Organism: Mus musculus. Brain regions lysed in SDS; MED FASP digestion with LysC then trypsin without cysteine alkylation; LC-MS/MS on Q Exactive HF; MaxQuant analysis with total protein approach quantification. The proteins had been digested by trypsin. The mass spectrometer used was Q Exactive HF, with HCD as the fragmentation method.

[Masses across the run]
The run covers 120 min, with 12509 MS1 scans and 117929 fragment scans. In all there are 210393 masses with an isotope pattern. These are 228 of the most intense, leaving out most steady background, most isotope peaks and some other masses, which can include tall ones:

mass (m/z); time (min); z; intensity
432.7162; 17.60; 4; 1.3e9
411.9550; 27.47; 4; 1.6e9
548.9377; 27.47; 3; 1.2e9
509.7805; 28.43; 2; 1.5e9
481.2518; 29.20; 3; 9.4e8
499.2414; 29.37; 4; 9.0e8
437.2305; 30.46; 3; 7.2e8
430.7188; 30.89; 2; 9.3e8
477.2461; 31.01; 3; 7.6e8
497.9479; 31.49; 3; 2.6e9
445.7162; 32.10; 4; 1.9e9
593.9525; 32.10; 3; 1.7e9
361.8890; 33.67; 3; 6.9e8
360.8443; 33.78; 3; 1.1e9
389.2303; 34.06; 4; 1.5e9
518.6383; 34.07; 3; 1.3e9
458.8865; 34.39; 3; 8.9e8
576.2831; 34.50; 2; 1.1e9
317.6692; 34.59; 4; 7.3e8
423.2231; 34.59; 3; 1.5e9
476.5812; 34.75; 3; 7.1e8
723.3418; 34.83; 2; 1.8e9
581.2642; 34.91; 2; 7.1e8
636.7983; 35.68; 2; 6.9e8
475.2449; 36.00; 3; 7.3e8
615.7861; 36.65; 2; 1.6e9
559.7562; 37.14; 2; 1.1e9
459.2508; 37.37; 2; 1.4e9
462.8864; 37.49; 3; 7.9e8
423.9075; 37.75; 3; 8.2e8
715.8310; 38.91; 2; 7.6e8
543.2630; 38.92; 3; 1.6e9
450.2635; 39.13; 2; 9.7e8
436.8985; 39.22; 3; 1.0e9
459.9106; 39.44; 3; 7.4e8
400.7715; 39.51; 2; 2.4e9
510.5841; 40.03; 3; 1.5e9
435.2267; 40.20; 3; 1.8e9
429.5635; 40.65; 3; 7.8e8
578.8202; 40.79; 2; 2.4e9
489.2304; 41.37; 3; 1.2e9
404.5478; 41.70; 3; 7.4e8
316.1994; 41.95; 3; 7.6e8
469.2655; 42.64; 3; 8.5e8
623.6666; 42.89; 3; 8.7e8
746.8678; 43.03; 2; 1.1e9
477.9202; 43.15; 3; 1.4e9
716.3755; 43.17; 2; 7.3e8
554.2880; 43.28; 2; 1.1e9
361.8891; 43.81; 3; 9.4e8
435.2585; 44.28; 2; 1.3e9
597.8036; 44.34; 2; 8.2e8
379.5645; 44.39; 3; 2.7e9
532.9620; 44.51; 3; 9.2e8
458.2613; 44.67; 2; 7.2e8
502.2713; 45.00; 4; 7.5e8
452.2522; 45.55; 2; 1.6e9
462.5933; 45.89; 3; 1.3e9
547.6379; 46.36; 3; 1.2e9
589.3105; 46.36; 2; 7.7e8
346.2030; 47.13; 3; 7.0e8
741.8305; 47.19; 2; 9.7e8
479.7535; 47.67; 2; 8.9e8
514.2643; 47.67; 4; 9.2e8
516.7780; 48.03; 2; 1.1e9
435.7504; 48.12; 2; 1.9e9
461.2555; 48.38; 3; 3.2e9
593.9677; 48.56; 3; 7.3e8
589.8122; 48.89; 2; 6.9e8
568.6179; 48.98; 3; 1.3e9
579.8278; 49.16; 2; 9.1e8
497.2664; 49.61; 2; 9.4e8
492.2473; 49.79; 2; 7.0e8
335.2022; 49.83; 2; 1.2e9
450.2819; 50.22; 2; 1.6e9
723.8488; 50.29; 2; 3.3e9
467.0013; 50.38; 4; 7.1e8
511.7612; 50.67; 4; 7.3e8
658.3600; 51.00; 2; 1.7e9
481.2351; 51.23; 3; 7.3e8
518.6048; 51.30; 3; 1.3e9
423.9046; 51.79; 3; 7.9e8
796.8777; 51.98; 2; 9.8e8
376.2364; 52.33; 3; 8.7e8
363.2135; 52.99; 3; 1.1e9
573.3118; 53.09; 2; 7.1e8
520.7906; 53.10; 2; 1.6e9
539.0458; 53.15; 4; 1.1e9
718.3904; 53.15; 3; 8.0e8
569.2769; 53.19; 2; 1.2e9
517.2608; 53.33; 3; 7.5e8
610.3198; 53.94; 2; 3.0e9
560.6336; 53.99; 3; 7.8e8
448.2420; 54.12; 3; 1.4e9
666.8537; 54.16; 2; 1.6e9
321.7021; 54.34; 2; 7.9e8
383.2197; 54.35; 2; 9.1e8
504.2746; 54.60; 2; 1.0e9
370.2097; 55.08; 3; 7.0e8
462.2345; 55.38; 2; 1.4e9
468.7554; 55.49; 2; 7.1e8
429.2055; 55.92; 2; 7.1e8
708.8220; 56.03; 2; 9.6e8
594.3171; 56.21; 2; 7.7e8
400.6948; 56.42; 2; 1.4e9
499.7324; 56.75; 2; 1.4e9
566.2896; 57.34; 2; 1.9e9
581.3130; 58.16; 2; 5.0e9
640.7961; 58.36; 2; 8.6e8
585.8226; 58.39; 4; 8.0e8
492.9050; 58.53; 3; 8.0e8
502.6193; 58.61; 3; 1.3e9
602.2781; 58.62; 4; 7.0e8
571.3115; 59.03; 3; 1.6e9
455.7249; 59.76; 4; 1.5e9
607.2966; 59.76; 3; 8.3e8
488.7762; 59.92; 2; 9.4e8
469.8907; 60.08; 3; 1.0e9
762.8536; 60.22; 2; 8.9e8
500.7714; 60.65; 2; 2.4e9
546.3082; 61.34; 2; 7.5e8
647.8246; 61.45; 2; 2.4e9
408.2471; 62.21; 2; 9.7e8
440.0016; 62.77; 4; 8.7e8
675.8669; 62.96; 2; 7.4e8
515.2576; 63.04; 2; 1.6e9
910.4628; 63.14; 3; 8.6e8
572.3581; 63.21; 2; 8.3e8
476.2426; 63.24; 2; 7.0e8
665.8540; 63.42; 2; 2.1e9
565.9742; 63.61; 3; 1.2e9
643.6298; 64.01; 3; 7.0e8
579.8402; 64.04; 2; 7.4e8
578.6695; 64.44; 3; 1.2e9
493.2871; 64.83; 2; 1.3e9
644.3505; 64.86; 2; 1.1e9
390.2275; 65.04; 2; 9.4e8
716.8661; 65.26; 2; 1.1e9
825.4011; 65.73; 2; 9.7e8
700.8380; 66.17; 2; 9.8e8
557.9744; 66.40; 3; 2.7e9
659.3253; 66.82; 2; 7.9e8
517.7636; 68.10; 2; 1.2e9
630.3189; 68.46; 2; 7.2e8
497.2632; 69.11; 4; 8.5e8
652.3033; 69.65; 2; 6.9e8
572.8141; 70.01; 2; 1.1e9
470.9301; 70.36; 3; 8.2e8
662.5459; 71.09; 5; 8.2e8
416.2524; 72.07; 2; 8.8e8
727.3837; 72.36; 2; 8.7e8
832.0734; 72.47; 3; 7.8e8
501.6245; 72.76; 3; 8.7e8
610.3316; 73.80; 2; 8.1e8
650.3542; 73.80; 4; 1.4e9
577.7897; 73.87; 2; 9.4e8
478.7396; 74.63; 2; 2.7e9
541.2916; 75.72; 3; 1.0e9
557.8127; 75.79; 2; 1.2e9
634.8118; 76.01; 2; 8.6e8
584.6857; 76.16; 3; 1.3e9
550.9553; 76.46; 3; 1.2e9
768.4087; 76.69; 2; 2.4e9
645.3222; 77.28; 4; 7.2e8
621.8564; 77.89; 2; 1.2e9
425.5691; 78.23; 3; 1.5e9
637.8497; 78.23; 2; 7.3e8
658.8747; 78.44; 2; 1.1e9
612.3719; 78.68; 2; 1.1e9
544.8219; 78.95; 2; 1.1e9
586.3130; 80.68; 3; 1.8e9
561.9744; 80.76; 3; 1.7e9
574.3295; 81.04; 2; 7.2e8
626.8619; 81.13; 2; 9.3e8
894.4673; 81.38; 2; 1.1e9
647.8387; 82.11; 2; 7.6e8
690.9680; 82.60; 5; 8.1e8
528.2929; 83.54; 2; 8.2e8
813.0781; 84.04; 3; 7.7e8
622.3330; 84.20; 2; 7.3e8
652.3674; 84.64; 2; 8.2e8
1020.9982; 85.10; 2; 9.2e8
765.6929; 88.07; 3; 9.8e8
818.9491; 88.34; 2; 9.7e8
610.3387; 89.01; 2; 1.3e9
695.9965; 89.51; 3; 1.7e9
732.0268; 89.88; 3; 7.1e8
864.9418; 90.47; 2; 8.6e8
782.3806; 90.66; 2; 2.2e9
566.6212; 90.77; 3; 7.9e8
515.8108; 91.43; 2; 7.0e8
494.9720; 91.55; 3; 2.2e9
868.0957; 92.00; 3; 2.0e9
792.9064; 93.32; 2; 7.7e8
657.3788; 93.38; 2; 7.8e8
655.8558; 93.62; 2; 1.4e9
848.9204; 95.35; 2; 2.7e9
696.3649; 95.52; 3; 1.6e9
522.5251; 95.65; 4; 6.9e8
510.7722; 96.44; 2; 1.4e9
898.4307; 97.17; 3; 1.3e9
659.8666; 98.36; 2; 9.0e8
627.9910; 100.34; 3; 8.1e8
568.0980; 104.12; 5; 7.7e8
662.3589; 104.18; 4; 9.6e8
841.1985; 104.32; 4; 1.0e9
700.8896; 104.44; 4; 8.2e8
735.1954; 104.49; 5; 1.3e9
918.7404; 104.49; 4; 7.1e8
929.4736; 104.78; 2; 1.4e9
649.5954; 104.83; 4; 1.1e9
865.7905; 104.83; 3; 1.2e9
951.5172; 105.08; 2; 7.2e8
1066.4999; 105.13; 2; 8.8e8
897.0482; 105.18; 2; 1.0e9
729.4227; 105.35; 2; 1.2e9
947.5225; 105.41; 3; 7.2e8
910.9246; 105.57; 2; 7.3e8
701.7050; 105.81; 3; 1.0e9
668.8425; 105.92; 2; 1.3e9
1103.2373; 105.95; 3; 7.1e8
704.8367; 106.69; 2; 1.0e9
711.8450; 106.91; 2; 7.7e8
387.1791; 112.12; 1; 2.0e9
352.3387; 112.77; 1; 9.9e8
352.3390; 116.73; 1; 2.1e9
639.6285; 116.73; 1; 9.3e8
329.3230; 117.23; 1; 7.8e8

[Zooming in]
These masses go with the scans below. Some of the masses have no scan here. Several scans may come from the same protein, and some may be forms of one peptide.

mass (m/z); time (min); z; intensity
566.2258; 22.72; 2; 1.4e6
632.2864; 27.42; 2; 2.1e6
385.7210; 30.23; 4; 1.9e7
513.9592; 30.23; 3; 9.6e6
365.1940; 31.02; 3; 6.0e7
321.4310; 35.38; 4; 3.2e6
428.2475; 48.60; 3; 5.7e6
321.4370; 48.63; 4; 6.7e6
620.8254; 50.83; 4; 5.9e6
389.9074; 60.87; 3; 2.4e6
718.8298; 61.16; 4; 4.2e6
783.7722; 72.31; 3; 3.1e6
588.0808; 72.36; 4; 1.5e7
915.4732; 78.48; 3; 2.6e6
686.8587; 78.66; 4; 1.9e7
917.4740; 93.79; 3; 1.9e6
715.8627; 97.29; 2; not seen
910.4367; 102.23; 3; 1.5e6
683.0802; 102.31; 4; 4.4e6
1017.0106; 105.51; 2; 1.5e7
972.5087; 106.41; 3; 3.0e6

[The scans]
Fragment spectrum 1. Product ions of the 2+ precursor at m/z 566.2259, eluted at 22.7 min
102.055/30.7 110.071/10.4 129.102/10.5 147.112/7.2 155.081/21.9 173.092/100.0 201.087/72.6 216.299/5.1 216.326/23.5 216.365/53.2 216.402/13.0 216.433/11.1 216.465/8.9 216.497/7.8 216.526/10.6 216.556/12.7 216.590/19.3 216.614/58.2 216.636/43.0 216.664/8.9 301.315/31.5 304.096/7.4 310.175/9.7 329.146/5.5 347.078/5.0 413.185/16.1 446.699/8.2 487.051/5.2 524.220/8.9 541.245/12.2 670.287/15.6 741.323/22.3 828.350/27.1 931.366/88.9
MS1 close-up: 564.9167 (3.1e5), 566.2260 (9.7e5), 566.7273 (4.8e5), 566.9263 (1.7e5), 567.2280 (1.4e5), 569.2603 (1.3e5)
Assignment: AECSAEQCYK
Reliability: 99%
From: NADP-dependent malic enzyme (Me1, P06801)
Peaks accounted for: a2 at 173.092, y8 at 931.366, b2 at 201.087, imm. E at 102.055, y7 at 828.350, y6 at 741.323, y3 at 413.185, y5 at 670.287, y4 at 541.245, y1-18 at 129.102, y2 at 310.175, y4-17 at 524.220, b3 at 304.096, y1 at 147.112, int(AEQ) at 329.146

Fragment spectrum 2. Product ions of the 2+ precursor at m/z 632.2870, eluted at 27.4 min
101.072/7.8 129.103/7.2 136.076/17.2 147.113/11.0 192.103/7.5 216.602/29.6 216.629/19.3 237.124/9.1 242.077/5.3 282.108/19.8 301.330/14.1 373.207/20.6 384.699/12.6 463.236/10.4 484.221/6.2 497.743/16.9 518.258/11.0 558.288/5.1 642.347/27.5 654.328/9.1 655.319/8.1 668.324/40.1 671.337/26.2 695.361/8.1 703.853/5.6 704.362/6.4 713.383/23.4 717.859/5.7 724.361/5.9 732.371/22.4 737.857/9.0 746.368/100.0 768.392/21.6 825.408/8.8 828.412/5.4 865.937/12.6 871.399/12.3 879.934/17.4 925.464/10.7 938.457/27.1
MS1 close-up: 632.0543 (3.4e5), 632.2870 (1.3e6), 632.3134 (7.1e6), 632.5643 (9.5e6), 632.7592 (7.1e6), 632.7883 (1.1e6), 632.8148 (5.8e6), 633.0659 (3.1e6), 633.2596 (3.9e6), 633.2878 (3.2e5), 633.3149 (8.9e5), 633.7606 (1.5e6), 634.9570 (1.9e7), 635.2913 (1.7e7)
Assignment: YTQSNSVCYAK
Reliability: 90%
From: Bifunctional purine biosynthesis protein ATIC (Atic, Q9CWJ9)
Peaks accounted for: imm. Y at 136.076, y8 at 871.399, y1 at 147.113, a2 at 237.124, imm. Q at 101.072, y1-18 at 129.103, y4 at 484.221

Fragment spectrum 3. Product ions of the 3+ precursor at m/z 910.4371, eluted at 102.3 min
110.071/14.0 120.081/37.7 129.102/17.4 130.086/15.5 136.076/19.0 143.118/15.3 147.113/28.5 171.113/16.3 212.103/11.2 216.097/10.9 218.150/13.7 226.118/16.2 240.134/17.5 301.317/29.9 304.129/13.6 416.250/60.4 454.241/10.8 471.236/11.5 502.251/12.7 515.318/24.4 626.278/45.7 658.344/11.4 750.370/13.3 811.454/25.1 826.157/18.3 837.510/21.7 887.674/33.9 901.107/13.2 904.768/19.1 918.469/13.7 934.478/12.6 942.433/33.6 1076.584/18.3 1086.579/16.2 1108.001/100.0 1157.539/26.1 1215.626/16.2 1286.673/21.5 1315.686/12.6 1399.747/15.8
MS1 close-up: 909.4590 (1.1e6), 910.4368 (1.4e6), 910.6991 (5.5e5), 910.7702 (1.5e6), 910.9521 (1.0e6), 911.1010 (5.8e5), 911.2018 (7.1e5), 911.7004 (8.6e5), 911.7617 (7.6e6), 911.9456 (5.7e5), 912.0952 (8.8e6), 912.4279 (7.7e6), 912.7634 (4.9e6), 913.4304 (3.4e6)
Assignment: ARGADRMSSFGDFVALSDICDVPTAK
Reliability: 90%
From: Bifunctional purine biosynthesis protein ATIC (Atic, Q9CWJ9)
Peaks accounted for: b21^2+ at 1108.001, y4 at 416.250, b12^2+ at 626.278, imm. F at 120.081, b18^2+ at 942.433, y1 at 147.113, b22^2+ at 1157.539, y5 at 515.318, precursor-17^3+ at 904.768, y1-18 at 129.102, int(VA) at 171.113, y1-17 at 130.086, int(VA-28) at 143.118, y2 at 218.150, b5 at 471.236

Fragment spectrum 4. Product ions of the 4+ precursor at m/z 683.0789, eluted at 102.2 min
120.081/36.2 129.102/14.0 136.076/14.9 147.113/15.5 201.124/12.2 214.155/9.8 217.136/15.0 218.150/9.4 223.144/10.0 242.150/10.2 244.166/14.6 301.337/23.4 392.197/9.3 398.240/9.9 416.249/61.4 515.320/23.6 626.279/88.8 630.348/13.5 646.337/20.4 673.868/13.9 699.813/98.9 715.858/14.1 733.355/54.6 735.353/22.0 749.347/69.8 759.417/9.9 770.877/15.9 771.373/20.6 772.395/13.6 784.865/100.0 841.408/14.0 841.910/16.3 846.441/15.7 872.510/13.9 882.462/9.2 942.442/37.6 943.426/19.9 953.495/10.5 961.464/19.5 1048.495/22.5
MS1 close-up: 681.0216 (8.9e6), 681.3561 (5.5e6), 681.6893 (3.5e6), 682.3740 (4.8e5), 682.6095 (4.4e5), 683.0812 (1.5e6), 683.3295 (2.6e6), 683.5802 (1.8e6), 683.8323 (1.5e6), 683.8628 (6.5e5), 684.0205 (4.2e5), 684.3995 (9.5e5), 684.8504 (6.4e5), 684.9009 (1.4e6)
The same neutral mass as scan 3, at another charge and at about the same time. Recurring here: that scan's b12^2+, b18^2+, y1, y2, y4 and y5.
Assignment: ARGADRMSSFGDFVALSDICDVPTAK
Reliability: 99%
From: Bifunctional purine biosynthesis protein ATIC (Atic, Q9CWJ9)
Peaks accounted for: b15^2+ at 784.865, b13^2+ at 699.813, b12^2+ at 626.279, b14^2+ at 749.347, y4 at 416.249, y7 at 733.355, b18^2+ at 942.442, imm. F at 120.081, y5 at 515.320, y10 at 1048.495, y9 at 961.464, b16^2+ isotope at 841.910, y8 at 846.441, y1 at 147.113, y1-18 at 129.102, b16^2+ at 841.408, y6 at 630.348, y2-17 at 201.124, y4-18 at 398.240, y2 at 218.150

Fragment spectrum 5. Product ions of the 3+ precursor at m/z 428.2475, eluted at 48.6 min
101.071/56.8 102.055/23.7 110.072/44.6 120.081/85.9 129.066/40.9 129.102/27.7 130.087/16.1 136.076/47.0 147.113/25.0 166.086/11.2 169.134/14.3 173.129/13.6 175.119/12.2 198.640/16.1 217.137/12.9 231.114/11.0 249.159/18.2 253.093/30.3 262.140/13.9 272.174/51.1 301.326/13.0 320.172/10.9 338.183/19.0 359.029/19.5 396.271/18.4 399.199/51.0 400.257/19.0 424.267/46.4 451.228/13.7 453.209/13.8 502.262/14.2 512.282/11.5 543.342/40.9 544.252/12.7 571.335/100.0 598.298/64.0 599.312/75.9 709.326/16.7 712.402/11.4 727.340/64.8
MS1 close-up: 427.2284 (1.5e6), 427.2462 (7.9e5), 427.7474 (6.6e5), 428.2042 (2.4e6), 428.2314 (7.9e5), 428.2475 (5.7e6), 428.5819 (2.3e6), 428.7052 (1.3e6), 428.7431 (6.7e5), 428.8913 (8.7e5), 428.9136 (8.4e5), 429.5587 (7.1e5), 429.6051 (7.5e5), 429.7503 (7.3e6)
Assignment: PRGLFISIHDK
Reliability: 99%
From: NADP-dependent malic enzyme (Me1, P06801)
Peaks accounted for: b5 at 571.335, imm. F at 120.081, y5 at 599.312, y3 at 399.199, b4 at 424.267, imm. H at 110.072, a5 at 543.342, y1-18 at 129.102, y1 at 147.113, int(SIH) at 338.183, a4 at 396.271, y1-17 at 130.087, y2 at 262.140, int(SIHD) at 453.209, y4 at 512.282, y6 at 712.402, int(SIH-18) at 320.172

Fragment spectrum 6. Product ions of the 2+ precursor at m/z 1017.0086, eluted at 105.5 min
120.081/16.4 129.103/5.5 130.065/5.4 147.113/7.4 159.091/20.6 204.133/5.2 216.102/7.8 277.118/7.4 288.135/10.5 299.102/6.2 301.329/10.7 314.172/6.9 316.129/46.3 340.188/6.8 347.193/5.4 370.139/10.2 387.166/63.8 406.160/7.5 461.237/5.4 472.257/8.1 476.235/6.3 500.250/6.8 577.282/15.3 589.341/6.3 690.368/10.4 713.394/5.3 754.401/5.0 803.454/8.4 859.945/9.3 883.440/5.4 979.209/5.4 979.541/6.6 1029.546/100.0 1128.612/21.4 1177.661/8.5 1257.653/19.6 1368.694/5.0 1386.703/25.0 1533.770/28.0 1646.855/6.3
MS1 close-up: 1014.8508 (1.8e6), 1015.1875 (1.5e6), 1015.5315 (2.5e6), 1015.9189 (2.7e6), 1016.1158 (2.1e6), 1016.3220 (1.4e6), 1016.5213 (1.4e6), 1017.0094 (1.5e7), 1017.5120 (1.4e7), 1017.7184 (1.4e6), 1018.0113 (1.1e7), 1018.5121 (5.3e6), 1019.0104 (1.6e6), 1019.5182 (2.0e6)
Assignment: WEALFEEVPELLTEAEK
Reliability: 99%
From: Bifunctional purine biosynthesis protein ATIC (Atic, Q9CWJ9)
Peaks accounted for: y9 at 1029.546, b3 at 387.166, b2 at 316.129, y13 at 1533.770, y12 at 1386.703, y10 at 1128.612, imm. W at 159.091, y11 at 1257.653, imm. F at 120.081, y5 at 577.282, a2 at 288.135, y6 at 690.368, y7 at 803.454, a4 at 472.257, int(FEE) at 406.160, y1 at 147.113, int(FE) at 277.118, int(EAL) at 314.172, b4 at 500.250, int(PEL) at 340.188, y14 at 1646.855, y4 at 476.235, y1-18 at 129.103, y3 at 347.193, int(EALF) at 461.237, y12-18 at 1368.694

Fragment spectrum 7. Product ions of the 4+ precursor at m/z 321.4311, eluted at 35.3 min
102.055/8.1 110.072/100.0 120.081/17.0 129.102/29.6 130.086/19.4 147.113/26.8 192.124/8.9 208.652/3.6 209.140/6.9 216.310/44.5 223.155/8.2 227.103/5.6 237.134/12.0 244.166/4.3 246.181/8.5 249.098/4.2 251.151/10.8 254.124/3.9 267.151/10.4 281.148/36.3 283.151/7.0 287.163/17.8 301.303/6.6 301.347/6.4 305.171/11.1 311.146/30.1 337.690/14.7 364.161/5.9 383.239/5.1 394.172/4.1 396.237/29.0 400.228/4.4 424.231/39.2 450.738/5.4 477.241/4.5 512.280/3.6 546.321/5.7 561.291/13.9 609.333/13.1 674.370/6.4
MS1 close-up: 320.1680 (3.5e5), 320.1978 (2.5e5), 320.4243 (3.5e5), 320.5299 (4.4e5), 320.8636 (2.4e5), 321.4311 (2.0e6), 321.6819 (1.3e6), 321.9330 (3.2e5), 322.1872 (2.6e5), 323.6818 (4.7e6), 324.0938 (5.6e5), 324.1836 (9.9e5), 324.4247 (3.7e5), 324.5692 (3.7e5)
Assignment: none found

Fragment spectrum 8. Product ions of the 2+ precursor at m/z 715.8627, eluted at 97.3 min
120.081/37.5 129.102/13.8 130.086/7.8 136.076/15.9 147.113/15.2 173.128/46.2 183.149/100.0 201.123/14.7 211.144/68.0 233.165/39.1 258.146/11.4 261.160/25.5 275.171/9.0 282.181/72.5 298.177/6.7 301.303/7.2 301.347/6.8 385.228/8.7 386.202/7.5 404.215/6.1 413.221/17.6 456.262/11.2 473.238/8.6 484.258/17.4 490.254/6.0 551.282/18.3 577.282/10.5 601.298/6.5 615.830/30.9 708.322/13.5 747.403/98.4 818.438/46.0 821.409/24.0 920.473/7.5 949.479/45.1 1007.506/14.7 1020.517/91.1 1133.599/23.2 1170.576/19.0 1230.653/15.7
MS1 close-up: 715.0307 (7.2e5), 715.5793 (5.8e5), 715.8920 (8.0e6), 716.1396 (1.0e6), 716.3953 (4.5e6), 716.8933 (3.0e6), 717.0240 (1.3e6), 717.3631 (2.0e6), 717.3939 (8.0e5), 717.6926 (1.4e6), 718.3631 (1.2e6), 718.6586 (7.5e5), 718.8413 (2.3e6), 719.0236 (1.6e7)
Assignment: LFYSVLMSDVEK
Reliability: 99%
From: NADP-dependent malic enzyme (Me1, P06801)
Peaks accounted for: a2 at 233.165, imm. F at 120.081, b2 at 261.160, y7 at 821.409, y10 at 1170.576, imm. Y at 136.076, y1 at 147.113, y9 at 1007.506, y1-18 at 129.102, y6 at 708.322, y2-18 at 258.146, y5 at 577.282, y1-17 at 130.086, y8 at 920.473, y4 at 490.254
Likely also present: SIPLAMAPVFEQK (2+, m/z 715.89): b2 at 201.123, y2 at 275.171, b3 at 298.177, y3 at 404.215, y4 at 551.282, y6 at 747.403, y7 at 818.438, y8 at 949.479, y9 at 1020.517, y10 at 1133.599, y11 at 1230.653

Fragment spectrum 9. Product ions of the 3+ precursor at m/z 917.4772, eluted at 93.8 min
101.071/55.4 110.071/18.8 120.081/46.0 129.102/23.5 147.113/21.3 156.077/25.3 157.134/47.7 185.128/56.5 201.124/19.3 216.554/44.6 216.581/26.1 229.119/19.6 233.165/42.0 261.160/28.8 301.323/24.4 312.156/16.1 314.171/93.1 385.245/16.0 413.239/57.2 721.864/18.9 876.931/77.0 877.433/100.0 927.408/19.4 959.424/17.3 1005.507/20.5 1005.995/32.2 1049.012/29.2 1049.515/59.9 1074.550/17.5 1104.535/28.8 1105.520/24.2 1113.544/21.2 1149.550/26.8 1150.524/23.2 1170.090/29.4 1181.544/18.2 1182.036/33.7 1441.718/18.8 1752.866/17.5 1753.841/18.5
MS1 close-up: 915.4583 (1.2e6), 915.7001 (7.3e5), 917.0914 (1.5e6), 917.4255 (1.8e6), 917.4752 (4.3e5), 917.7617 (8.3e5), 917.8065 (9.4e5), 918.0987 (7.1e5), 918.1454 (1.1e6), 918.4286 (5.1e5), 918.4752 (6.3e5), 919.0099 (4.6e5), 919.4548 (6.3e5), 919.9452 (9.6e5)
Assignment: AIEVLQSSGLPVDGFYTQEVRQEGK
Reliability: 90%
From: Cancer-related nucleoside-triphosphatase homolog (Ntpcr, Q9CQA9)
Peaks accounted for: y15^2+ isotope at 877.433, b3 at 314.171, y15^2+ at 876.931, y19^2+ isotope at 1049.515, b4 at 413.239, b2 at 185.128, imm. Q at 101.071, a2 at 157.134, imm. F at 120.081, y19^2+ at 1049.012, y20-17^2+ at 1104.535, y1-18 at 129.102, y1 at 147.113, y18^2+ at 1005.507, y12 at 1441.718, y15 at 1752.866, y9 at 1074.550, int(PVD) at 312.156, a4 at 385.245

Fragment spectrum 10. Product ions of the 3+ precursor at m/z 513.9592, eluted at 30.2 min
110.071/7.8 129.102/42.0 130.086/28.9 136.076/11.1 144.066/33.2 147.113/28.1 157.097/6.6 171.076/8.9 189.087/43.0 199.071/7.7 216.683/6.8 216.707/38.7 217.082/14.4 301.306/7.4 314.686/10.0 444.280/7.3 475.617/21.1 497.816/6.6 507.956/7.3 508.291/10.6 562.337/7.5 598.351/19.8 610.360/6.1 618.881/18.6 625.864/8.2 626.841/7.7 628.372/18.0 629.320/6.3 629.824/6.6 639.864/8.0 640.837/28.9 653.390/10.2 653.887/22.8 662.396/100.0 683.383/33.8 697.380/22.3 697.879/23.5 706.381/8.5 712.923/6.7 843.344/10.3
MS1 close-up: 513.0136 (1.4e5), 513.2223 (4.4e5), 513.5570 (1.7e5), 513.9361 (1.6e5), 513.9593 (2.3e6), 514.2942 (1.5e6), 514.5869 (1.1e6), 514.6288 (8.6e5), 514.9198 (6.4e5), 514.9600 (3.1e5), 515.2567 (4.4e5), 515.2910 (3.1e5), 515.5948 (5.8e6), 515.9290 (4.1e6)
Assignment: DTSLETRRHLALK
Reliability: 99%
From: Bifunctional purine biosynthesis protein ATIC (Atic, Q9CWJ9)
Peaks accounted for: y11^2+ at 662.396, a2 at 189.087, y1-18 at 129.102, y1-17 at 130.086, b11^2+ at 640.837, y1 at 147.113, b12^2+ isotope at 697.879, y11-17^2+ at 653.887, b12^2+ at 697.380, y12^3+ at 475.617, y10^2+ at 618.881, b2 at 217.082, precursor-18^3+ isotope at 508.291, y11-18^2+ at 653.390, imm. H at 110.071, b2-18 at 199.071, y9^2+ at 562.337, precursor-18^3+ at 507.956, y12^2+ at 712.923, y8^2+ at 497.816, y10-17^2+ at 610.360

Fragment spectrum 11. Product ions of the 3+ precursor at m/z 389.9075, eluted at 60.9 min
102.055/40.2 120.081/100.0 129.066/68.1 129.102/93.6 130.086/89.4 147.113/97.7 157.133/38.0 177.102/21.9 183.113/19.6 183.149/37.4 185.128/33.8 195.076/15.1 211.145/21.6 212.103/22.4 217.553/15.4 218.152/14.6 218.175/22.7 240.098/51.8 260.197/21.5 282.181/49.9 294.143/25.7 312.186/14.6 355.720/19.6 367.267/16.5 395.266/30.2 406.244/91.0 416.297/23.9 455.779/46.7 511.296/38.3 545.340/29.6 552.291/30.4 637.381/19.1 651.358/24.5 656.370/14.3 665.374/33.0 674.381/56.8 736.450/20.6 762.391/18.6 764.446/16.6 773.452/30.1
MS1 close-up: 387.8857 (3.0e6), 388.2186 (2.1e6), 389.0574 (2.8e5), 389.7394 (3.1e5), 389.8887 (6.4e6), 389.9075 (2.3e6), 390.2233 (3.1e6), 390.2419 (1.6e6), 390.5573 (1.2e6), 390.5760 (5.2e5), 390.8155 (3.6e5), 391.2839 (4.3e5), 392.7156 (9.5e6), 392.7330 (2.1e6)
Assignment: PLALVEEIRK
Reliability: 99%
From: Cancer-related nucleoside-triphosphatase homolog (Ntpcr, Q9CQA9)
Peaks accounted for: y1 at 147.113, y1-18 at 129.102, y1-17 at 130.086, y5 at 674.381, b3 at 282.181, imm. E at 102.055, a2 at 183.149, b4 at 395.266, y6 at 773.452, y4 at 545.340, y3 at 416.297, b2 at 211.145, a4 at 367.267, y5-18 at 656.370

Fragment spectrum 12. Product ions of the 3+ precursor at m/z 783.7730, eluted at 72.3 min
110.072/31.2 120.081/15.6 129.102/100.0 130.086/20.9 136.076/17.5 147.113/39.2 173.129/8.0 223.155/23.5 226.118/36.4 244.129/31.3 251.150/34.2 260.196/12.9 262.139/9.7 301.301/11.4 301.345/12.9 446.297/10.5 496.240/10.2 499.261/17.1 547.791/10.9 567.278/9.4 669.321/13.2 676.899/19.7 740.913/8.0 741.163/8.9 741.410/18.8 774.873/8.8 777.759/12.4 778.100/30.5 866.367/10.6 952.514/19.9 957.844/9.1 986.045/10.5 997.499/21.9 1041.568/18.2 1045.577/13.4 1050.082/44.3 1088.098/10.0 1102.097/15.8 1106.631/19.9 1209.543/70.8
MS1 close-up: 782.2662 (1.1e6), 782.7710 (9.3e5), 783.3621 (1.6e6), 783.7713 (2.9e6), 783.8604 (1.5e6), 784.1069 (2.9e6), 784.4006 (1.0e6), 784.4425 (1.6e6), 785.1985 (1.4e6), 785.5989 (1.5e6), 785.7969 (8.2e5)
Assignment: HLQEGRLYPPLNTIRDVSLK
Reliability: 90%
From: a variant or close relative of NADP-dependent malic enzyme (Me1, P06801)
Peaks accounted for: y1-18 at 129.102, y18^2+ at 1050.082, y1 at 147.113, b2 at 251.150, imm. H at 110.072, precursor-17^3+ at 778.100, a2 at 223.155, y1-17 at 130.086, y19^2+ at 1106.631, b16^2+ at 952.514, y12^2+ at 676.899, y18-17^2+ at 1041.568, imm. Y at 136.076, b8^2+ at 499.261, b19^2+ at 1102.097, b18^2+ at 1045.577, y2 at 260.196, precursor-18^3+ at 777.759, b9^2+ at 547.791, y4 at 446.297, y17^2+ at 986.045

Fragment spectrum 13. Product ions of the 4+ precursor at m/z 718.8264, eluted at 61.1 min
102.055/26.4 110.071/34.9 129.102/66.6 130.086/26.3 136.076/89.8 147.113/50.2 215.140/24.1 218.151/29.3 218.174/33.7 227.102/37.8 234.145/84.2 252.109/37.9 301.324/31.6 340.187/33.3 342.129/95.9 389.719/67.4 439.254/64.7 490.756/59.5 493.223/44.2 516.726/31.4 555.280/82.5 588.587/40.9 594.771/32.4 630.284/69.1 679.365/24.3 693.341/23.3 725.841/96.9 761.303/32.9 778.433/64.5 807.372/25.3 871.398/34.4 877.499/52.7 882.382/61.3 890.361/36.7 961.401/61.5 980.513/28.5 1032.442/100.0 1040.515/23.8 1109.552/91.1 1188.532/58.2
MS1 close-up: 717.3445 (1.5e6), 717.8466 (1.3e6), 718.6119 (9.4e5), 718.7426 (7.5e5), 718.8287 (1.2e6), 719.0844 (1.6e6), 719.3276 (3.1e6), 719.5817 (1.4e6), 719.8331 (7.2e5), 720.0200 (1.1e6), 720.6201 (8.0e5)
Assignment: NHARVTVVCEPEDYAGVAAEMHGSDSK
Reliability: 90%
From: Bifunctional purine biosynthesis protein ATIC (Atic, Q9CWJ9)
Peaks accounted for: y10 at 1032.442, b13^2+ at 725.841, int(PED) at 342.129, b10 at 1109.552, imm. Y at 136.076, y2 at 234.145, b10^2+ at 555.280, y6 at 630.284, b7^2+ at 389.719, y1-18 at 129.102, b8^2+ at 439.254, b7 at 778.433, y9 at 961.401, y17^2+ at 882.382, b9^2+ at 490.756, y12 at 1188.532, b8 at 877.499, y1 at 147.113, y5 at 493.223, y17^3+ at 588.587, b2 at 252.109, int(EP) at 227.102, y8 at 890.361, imm. H at 110.071, b16^2+ at 871.398, b6^2+ at 340.187, y12^2+ at 594.771, y10^2+ at 516.726, b9 at 980.513, imm. E at 102.055, y1-17 at 130.086, b14^2+ at 807.372, b6 at 679.365

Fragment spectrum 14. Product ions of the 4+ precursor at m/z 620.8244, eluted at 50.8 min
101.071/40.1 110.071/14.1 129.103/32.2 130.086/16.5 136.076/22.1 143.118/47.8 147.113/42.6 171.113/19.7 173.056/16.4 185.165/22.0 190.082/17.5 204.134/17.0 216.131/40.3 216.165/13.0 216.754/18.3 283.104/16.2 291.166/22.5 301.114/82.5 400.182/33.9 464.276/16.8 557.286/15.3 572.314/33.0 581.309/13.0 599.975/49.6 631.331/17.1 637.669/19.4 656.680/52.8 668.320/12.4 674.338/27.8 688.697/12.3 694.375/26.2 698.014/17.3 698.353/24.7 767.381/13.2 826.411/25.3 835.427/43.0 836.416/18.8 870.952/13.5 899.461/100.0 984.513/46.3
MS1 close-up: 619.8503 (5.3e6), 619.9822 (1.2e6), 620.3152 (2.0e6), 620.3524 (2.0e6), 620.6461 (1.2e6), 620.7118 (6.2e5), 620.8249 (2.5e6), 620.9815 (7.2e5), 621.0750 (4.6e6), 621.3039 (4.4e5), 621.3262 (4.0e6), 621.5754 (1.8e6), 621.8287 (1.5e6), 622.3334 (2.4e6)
Assignment: DGQVIGIGAGQQSRIHCTRLAGDK
Reliability: 90%
From: Bifunctional purine biosynthesis protein ATIC (Atic, Q9CWJ9)
Peaks accounted for: y17^2+ at 899.461, b3 at 301.114, y19^3+ at 656.680, y17^3+ at 599.975, int(IG-28) at 143.118, y19^2+ at 984.513, y15^2+ at 835.427, y1 at 147.113, imm. Q at 101.071, b4 at 400.182, y1-18 at 129.103, y20^3+ at 694.375, int(IG) at 171.113, y18^3+ at 637.669, y1-17 at 130.086, b2 at 173.056, b3-18 at 283.104, imm. H at 110.071, y16^2+ at 870.952

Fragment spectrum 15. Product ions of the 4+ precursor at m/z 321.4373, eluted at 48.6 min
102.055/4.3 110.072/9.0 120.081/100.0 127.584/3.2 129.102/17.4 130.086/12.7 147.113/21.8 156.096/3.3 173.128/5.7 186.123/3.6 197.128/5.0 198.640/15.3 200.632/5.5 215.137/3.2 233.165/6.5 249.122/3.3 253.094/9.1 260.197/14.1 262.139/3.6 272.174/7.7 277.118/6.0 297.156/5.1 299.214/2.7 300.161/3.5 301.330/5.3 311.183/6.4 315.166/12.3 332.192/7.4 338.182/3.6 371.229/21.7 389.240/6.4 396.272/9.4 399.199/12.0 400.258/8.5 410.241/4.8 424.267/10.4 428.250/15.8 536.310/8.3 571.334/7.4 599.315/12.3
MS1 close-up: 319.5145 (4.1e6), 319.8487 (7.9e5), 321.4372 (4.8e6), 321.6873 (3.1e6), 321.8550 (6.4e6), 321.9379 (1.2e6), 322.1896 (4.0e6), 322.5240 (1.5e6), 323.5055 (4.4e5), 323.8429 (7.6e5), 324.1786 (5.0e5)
The same neutral mass as scan 5, in a different charge state and at about the same time. Shared peaks include scan 5's b4, b5, y1, y2, y3 and y5.
Assignment: PRGLFISIHDK
Reliability: 99%
From: NADP-dependent malic enzyme (Me1, P06801)
Peaks accounted for: imm. F at 120.081, y1 at 147.113, y1-18 at 129.102, precursor^3+ at 428.250, y1-17 at 130.086, y5 at 599.315, y3 at 399.199, b4 at 424.267, a4 at 396.272, int(HD) at 253.094, imm. H at 110.072, b5 at 571.334, b3 at 311.183, int(SIH) at 338.182, y2 at 262.139, y5^2+ at 300.161, b3^2+ at 156.096, b2^2+ at 127.584

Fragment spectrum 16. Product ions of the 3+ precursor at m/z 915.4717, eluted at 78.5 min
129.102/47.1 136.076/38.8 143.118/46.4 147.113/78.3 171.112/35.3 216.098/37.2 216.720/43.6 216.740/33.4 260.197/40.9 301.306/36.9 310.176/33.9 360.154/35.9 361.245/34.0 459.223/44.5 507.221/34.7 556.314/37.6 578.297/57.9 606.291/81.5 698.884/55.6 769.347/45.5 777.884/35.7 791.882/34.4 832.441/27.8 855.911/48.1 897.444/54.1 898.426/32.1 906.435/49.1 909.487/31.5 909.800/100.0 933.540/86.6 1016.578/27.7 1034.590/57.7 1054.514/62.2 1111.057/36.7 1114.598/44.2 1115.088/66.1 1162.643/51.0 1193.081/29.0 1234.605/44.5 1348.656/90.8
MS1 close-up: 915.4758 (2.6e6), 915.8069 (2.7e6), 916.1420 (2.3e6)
Assignment: GISQMPLRYGMNPHQTPAQLYTLK
Reliability: 99%
From: Bifunctional purine biosynthesis protein ATIC (Atic, Q9CWJ9)
Peaks accounted for: precursor-17^3+ at 909.800, b12 at 1348.656, y8 at 933.540, y1 at 147.113, b19^2+ at 1054.514, y9 at 1034.590, y12^2+ at 698.884, b16-18^2+ at 897.444, y10 at 1162.643, b16^2+ at 906.435, b15^2+ at 855.911, y1-18 at 129.102, a2 at 143.118, b11 at 1234.605, y19^2+ at 1114.598, y2 at 260.197, imm. Y at 136.076, int(SQ) at 216.098, b20^2+ at 1111.057, b2 at 171.112, b14^2+ at 791.882, y3 at 361.245, y9-18 at 1016.578

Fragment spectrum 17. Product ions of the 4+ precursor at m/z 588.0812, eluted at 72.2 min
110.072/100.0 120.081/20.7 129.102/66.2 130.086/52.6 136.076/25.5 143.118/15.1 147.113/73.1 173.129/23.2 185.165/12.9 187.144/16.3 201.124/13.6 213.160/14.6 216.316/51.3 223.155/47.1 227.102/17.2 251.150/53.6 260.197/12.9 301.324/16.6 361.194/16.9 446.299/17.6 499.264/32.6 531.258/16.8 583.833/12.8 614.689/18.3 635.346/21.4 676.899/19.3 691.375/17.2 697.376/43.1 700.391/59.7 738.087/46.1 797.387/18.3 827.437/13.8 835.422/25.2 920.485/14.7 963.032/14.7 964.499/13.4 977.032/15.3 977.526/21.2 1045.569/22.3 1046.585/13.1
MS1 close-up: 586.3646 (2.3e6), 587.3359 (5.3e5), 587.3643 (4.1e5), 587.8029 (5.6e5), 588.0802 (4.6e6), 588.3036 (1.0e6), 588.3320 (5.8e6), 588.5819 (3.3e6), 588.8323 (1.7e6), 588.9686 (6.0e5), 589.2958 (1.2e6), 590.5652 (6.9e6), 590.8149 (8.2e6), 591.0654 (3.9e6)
The same neutral mass as scan 12, in a different charge state and at about the same time. Recurring here: that scan's b2, b8^2+, b18^2+, y1, y2, y4 and y12^2+.
Assignment: HLQEGRLYPPLNTIRDVSLK
Reliability: 90%
From: a variant or close relative of NADP-dependent malic enzyme (Me1, P06801)
Peaks accounted for: imm. H at 110.072, y1 at 147.113, y1-18 at 129.102, y18^3+ at 700.391, b2 at 251.150, y1-17 at 130.086, a2 at 223.155, y19^3+ at 738.087, b18^3+ at 697.376, b8^2+ at 499.264, imm. Y at 136.076, int(SL-28) at 173.129, b18^2+ at 1045.569, b16^3+ at 635.346, y12^2+ at 676.899, y16^3+ at 614.689, y4 at 446.299, b6^2+ at 361.194, int(SL) at 201.124, y2 at 260.197

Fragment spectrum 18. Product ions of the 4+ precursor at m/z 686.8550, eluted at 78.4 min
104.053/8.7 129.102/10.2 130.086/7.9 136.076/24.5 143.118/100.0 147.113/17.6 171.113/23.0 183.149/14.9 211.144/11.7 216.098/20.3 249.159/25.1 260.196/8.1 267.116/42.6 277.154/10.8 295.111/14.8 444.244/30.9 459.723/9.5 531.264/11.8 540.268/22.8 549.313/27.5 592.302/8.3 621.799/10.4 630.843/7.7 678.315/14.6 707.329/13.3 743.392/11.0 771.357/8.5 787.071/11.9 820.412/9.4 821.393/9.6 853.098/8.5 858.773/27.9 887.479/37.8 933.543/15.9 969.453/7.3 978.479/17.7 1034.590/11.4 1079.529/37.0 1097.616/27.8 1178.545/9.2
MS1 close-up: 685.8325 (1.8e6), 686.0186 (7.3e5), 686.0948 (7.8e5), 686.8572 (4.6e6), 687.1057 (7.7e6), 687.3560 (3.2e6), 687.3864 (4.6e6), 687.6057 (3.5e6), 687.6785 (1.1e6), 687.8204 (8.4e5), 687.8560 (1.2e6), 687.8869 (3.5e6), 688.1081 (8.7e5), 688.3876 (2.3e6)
Same neutral mass as scan 16, in a different charge state and at about the same time. Shared peaks include that scan's b2, y1, y2, y8 and y9.
Assignment: GISQMPLRYGMNPHQTPAQLYTLK
Reliability: 90%
From: Bifunctional purine biosynthesis protein ATIC (Atic, Q9CWJ9)
Peaks accounted for: a2 at 143.118, y22^3+ at 858.773, imm. Y at 136.076, b2 at 171.113, y1 at 147.113, y8 at 933.543, y20^3+ at 787.071, y9 at 1034.590, y19^3+ at 743.392, y1-18 at 129.102, imm. M at 104.053, y2 at 260.196, y1-17 at 130.086

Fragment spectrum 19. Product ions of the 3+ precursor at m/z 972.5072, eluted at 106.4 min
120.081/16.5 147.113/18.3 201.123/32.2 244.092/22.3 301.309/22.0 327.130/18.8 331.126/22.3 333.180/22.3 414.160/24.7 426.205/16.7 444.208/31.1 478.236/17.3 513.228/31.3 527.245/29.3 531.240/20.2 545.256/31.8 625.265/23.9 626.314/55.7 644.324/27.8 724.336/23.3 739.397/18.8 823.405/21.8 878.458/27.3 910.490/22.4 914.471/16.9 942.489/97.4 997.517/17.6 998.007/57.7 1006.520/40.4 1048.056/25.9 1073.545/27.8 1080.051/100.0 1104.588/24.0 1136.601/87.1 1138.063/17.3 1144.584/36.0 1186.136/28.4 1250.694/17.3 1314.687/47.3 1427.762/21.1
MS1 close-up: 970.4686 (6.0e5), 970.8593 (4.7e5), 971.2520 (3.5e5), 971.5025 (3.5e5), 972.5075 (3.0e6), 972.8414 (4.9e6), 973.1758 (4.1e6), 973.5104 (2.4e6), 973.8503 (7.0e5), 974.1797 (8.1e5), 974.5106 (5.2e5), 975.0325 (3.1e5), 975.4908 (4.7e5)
Assignment: LSDQTVLFQGAGEAALGIAHLVVM[+15.9949]AMEK
Reliability: 90%
Alternatives: LSDQTVLFQGAGEAALGIAHLVVMAM[+15.9949]EK (confidence 5%)
These differ only in where the modification sits.
From: NADP-dependent malic enzyme (Me1, P06801)
Peaks accounted for (first sequence): y21^2+ at 1080.051, y19^2+ at 942.489, y22^2+ at 1136.601, y20-17^2+ at 998.007, b6-18 at 626.314, y12 at 1314.687, y20^2+ at 1006.520, y10 at 1144.584, b2 at 201.123, b5 at 545.256, b4 at 444.208, b5-18 at 527.245, y23^2+ at 1186.136, y9 at 1073.545, b6 at 644.324, y17^2+ at 878.458, y21-64^2+ at 1048.056, y22-64^2+ at 1104.588, y5 at 625.265, y6 at 724.336, y19-64^2+ at 910.490, int(DQ) at 244.092, int(SDQ) at 331.126, y7 at 823.405, y13 at 1427.762, b7-18 at 739.397, y1 at 147.113, y20-18^2+ at 997.517, y4 at 478.236, y12-64 at 1250.694, imm. F at 120.081

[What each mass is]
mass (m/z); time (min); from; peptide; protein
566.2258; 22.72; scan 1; AECSAEQCYK; Me1
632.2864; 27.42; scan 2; YTQSNSVCYAK; Atic
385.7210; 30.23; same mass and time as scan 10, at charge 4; DTSLETRRHLALK; Atic
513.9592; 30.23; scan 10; DTSLETRRHLALK; Atic
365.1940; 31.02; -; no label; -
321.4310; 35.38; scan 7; no label; -
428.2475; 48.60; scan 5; PRGLFISIHDK; Me1
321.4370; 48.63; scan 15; PRGLFISIHDK; Me1
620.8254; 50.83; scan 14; DGQVIGIGAGQQSRIHCTRLAGDK; Atic
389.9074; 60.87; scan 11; PLALVEEIRK; Ntpcr
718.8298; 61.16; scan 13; NHARVTVVCEPEDYAGVAAEMHGSDSK; Atic
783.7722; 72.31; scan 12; HLQEGRLYPPLNTIRDVSLK; a variant or close relative of Me1
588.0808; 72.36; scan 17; HLQEGRLYPPLNTIRDVSLK; a variant or close relative of Me1
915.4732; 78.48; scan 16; GISQMPLRYGMNPHQTPAQLYTLK; Atic
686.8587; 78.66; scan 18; GISQMPLRYGMNPHQTPAQLYTLK; Atic
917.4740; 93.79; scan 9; AIEVLQSSGLPVDGFYTQEVRQEGK; Ntpcr
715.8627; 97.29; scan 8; LFYSVLMSDVEK; Me1
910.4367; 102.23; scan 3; ARGADRMSSFGDFVALSDICDVPTAK; Atic
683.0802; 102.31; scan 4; ARGADRMSSFGDFVALSDICDVPTAK; Atic
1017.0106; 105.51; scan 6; WEALFEEVPELLTEAEK; Atic
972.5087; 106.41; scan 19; LSDQTVLFQGAGEAALGIAHLVVM[+15.9949]AMEK (site uncertain); Me1

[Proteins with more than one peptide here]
- Scans 1, 5, 8, 12, 15, 17 and 19: 5 peptides of NADP-dependent malic enzyme (Me1, P06801) or of its close relatives.
- Scans 2, 3, 4, 6, 10, 13, 14, 16 and 18: 7 peptides of Bifunctional purine biosynthesis protein ATIC (Atic, Q9CWJ9). These scans cover residues 138-177, 200-223, 306-331, 427-461 and 508-524 of its 592 residues.
- Scans 9 and 11: 2 peptides of Cancer-related nucleoside-triphosphatase homolog (Ntpcr, Q9CQA9). These scans cover residues 22-46 and 151-160 of its 190 residues.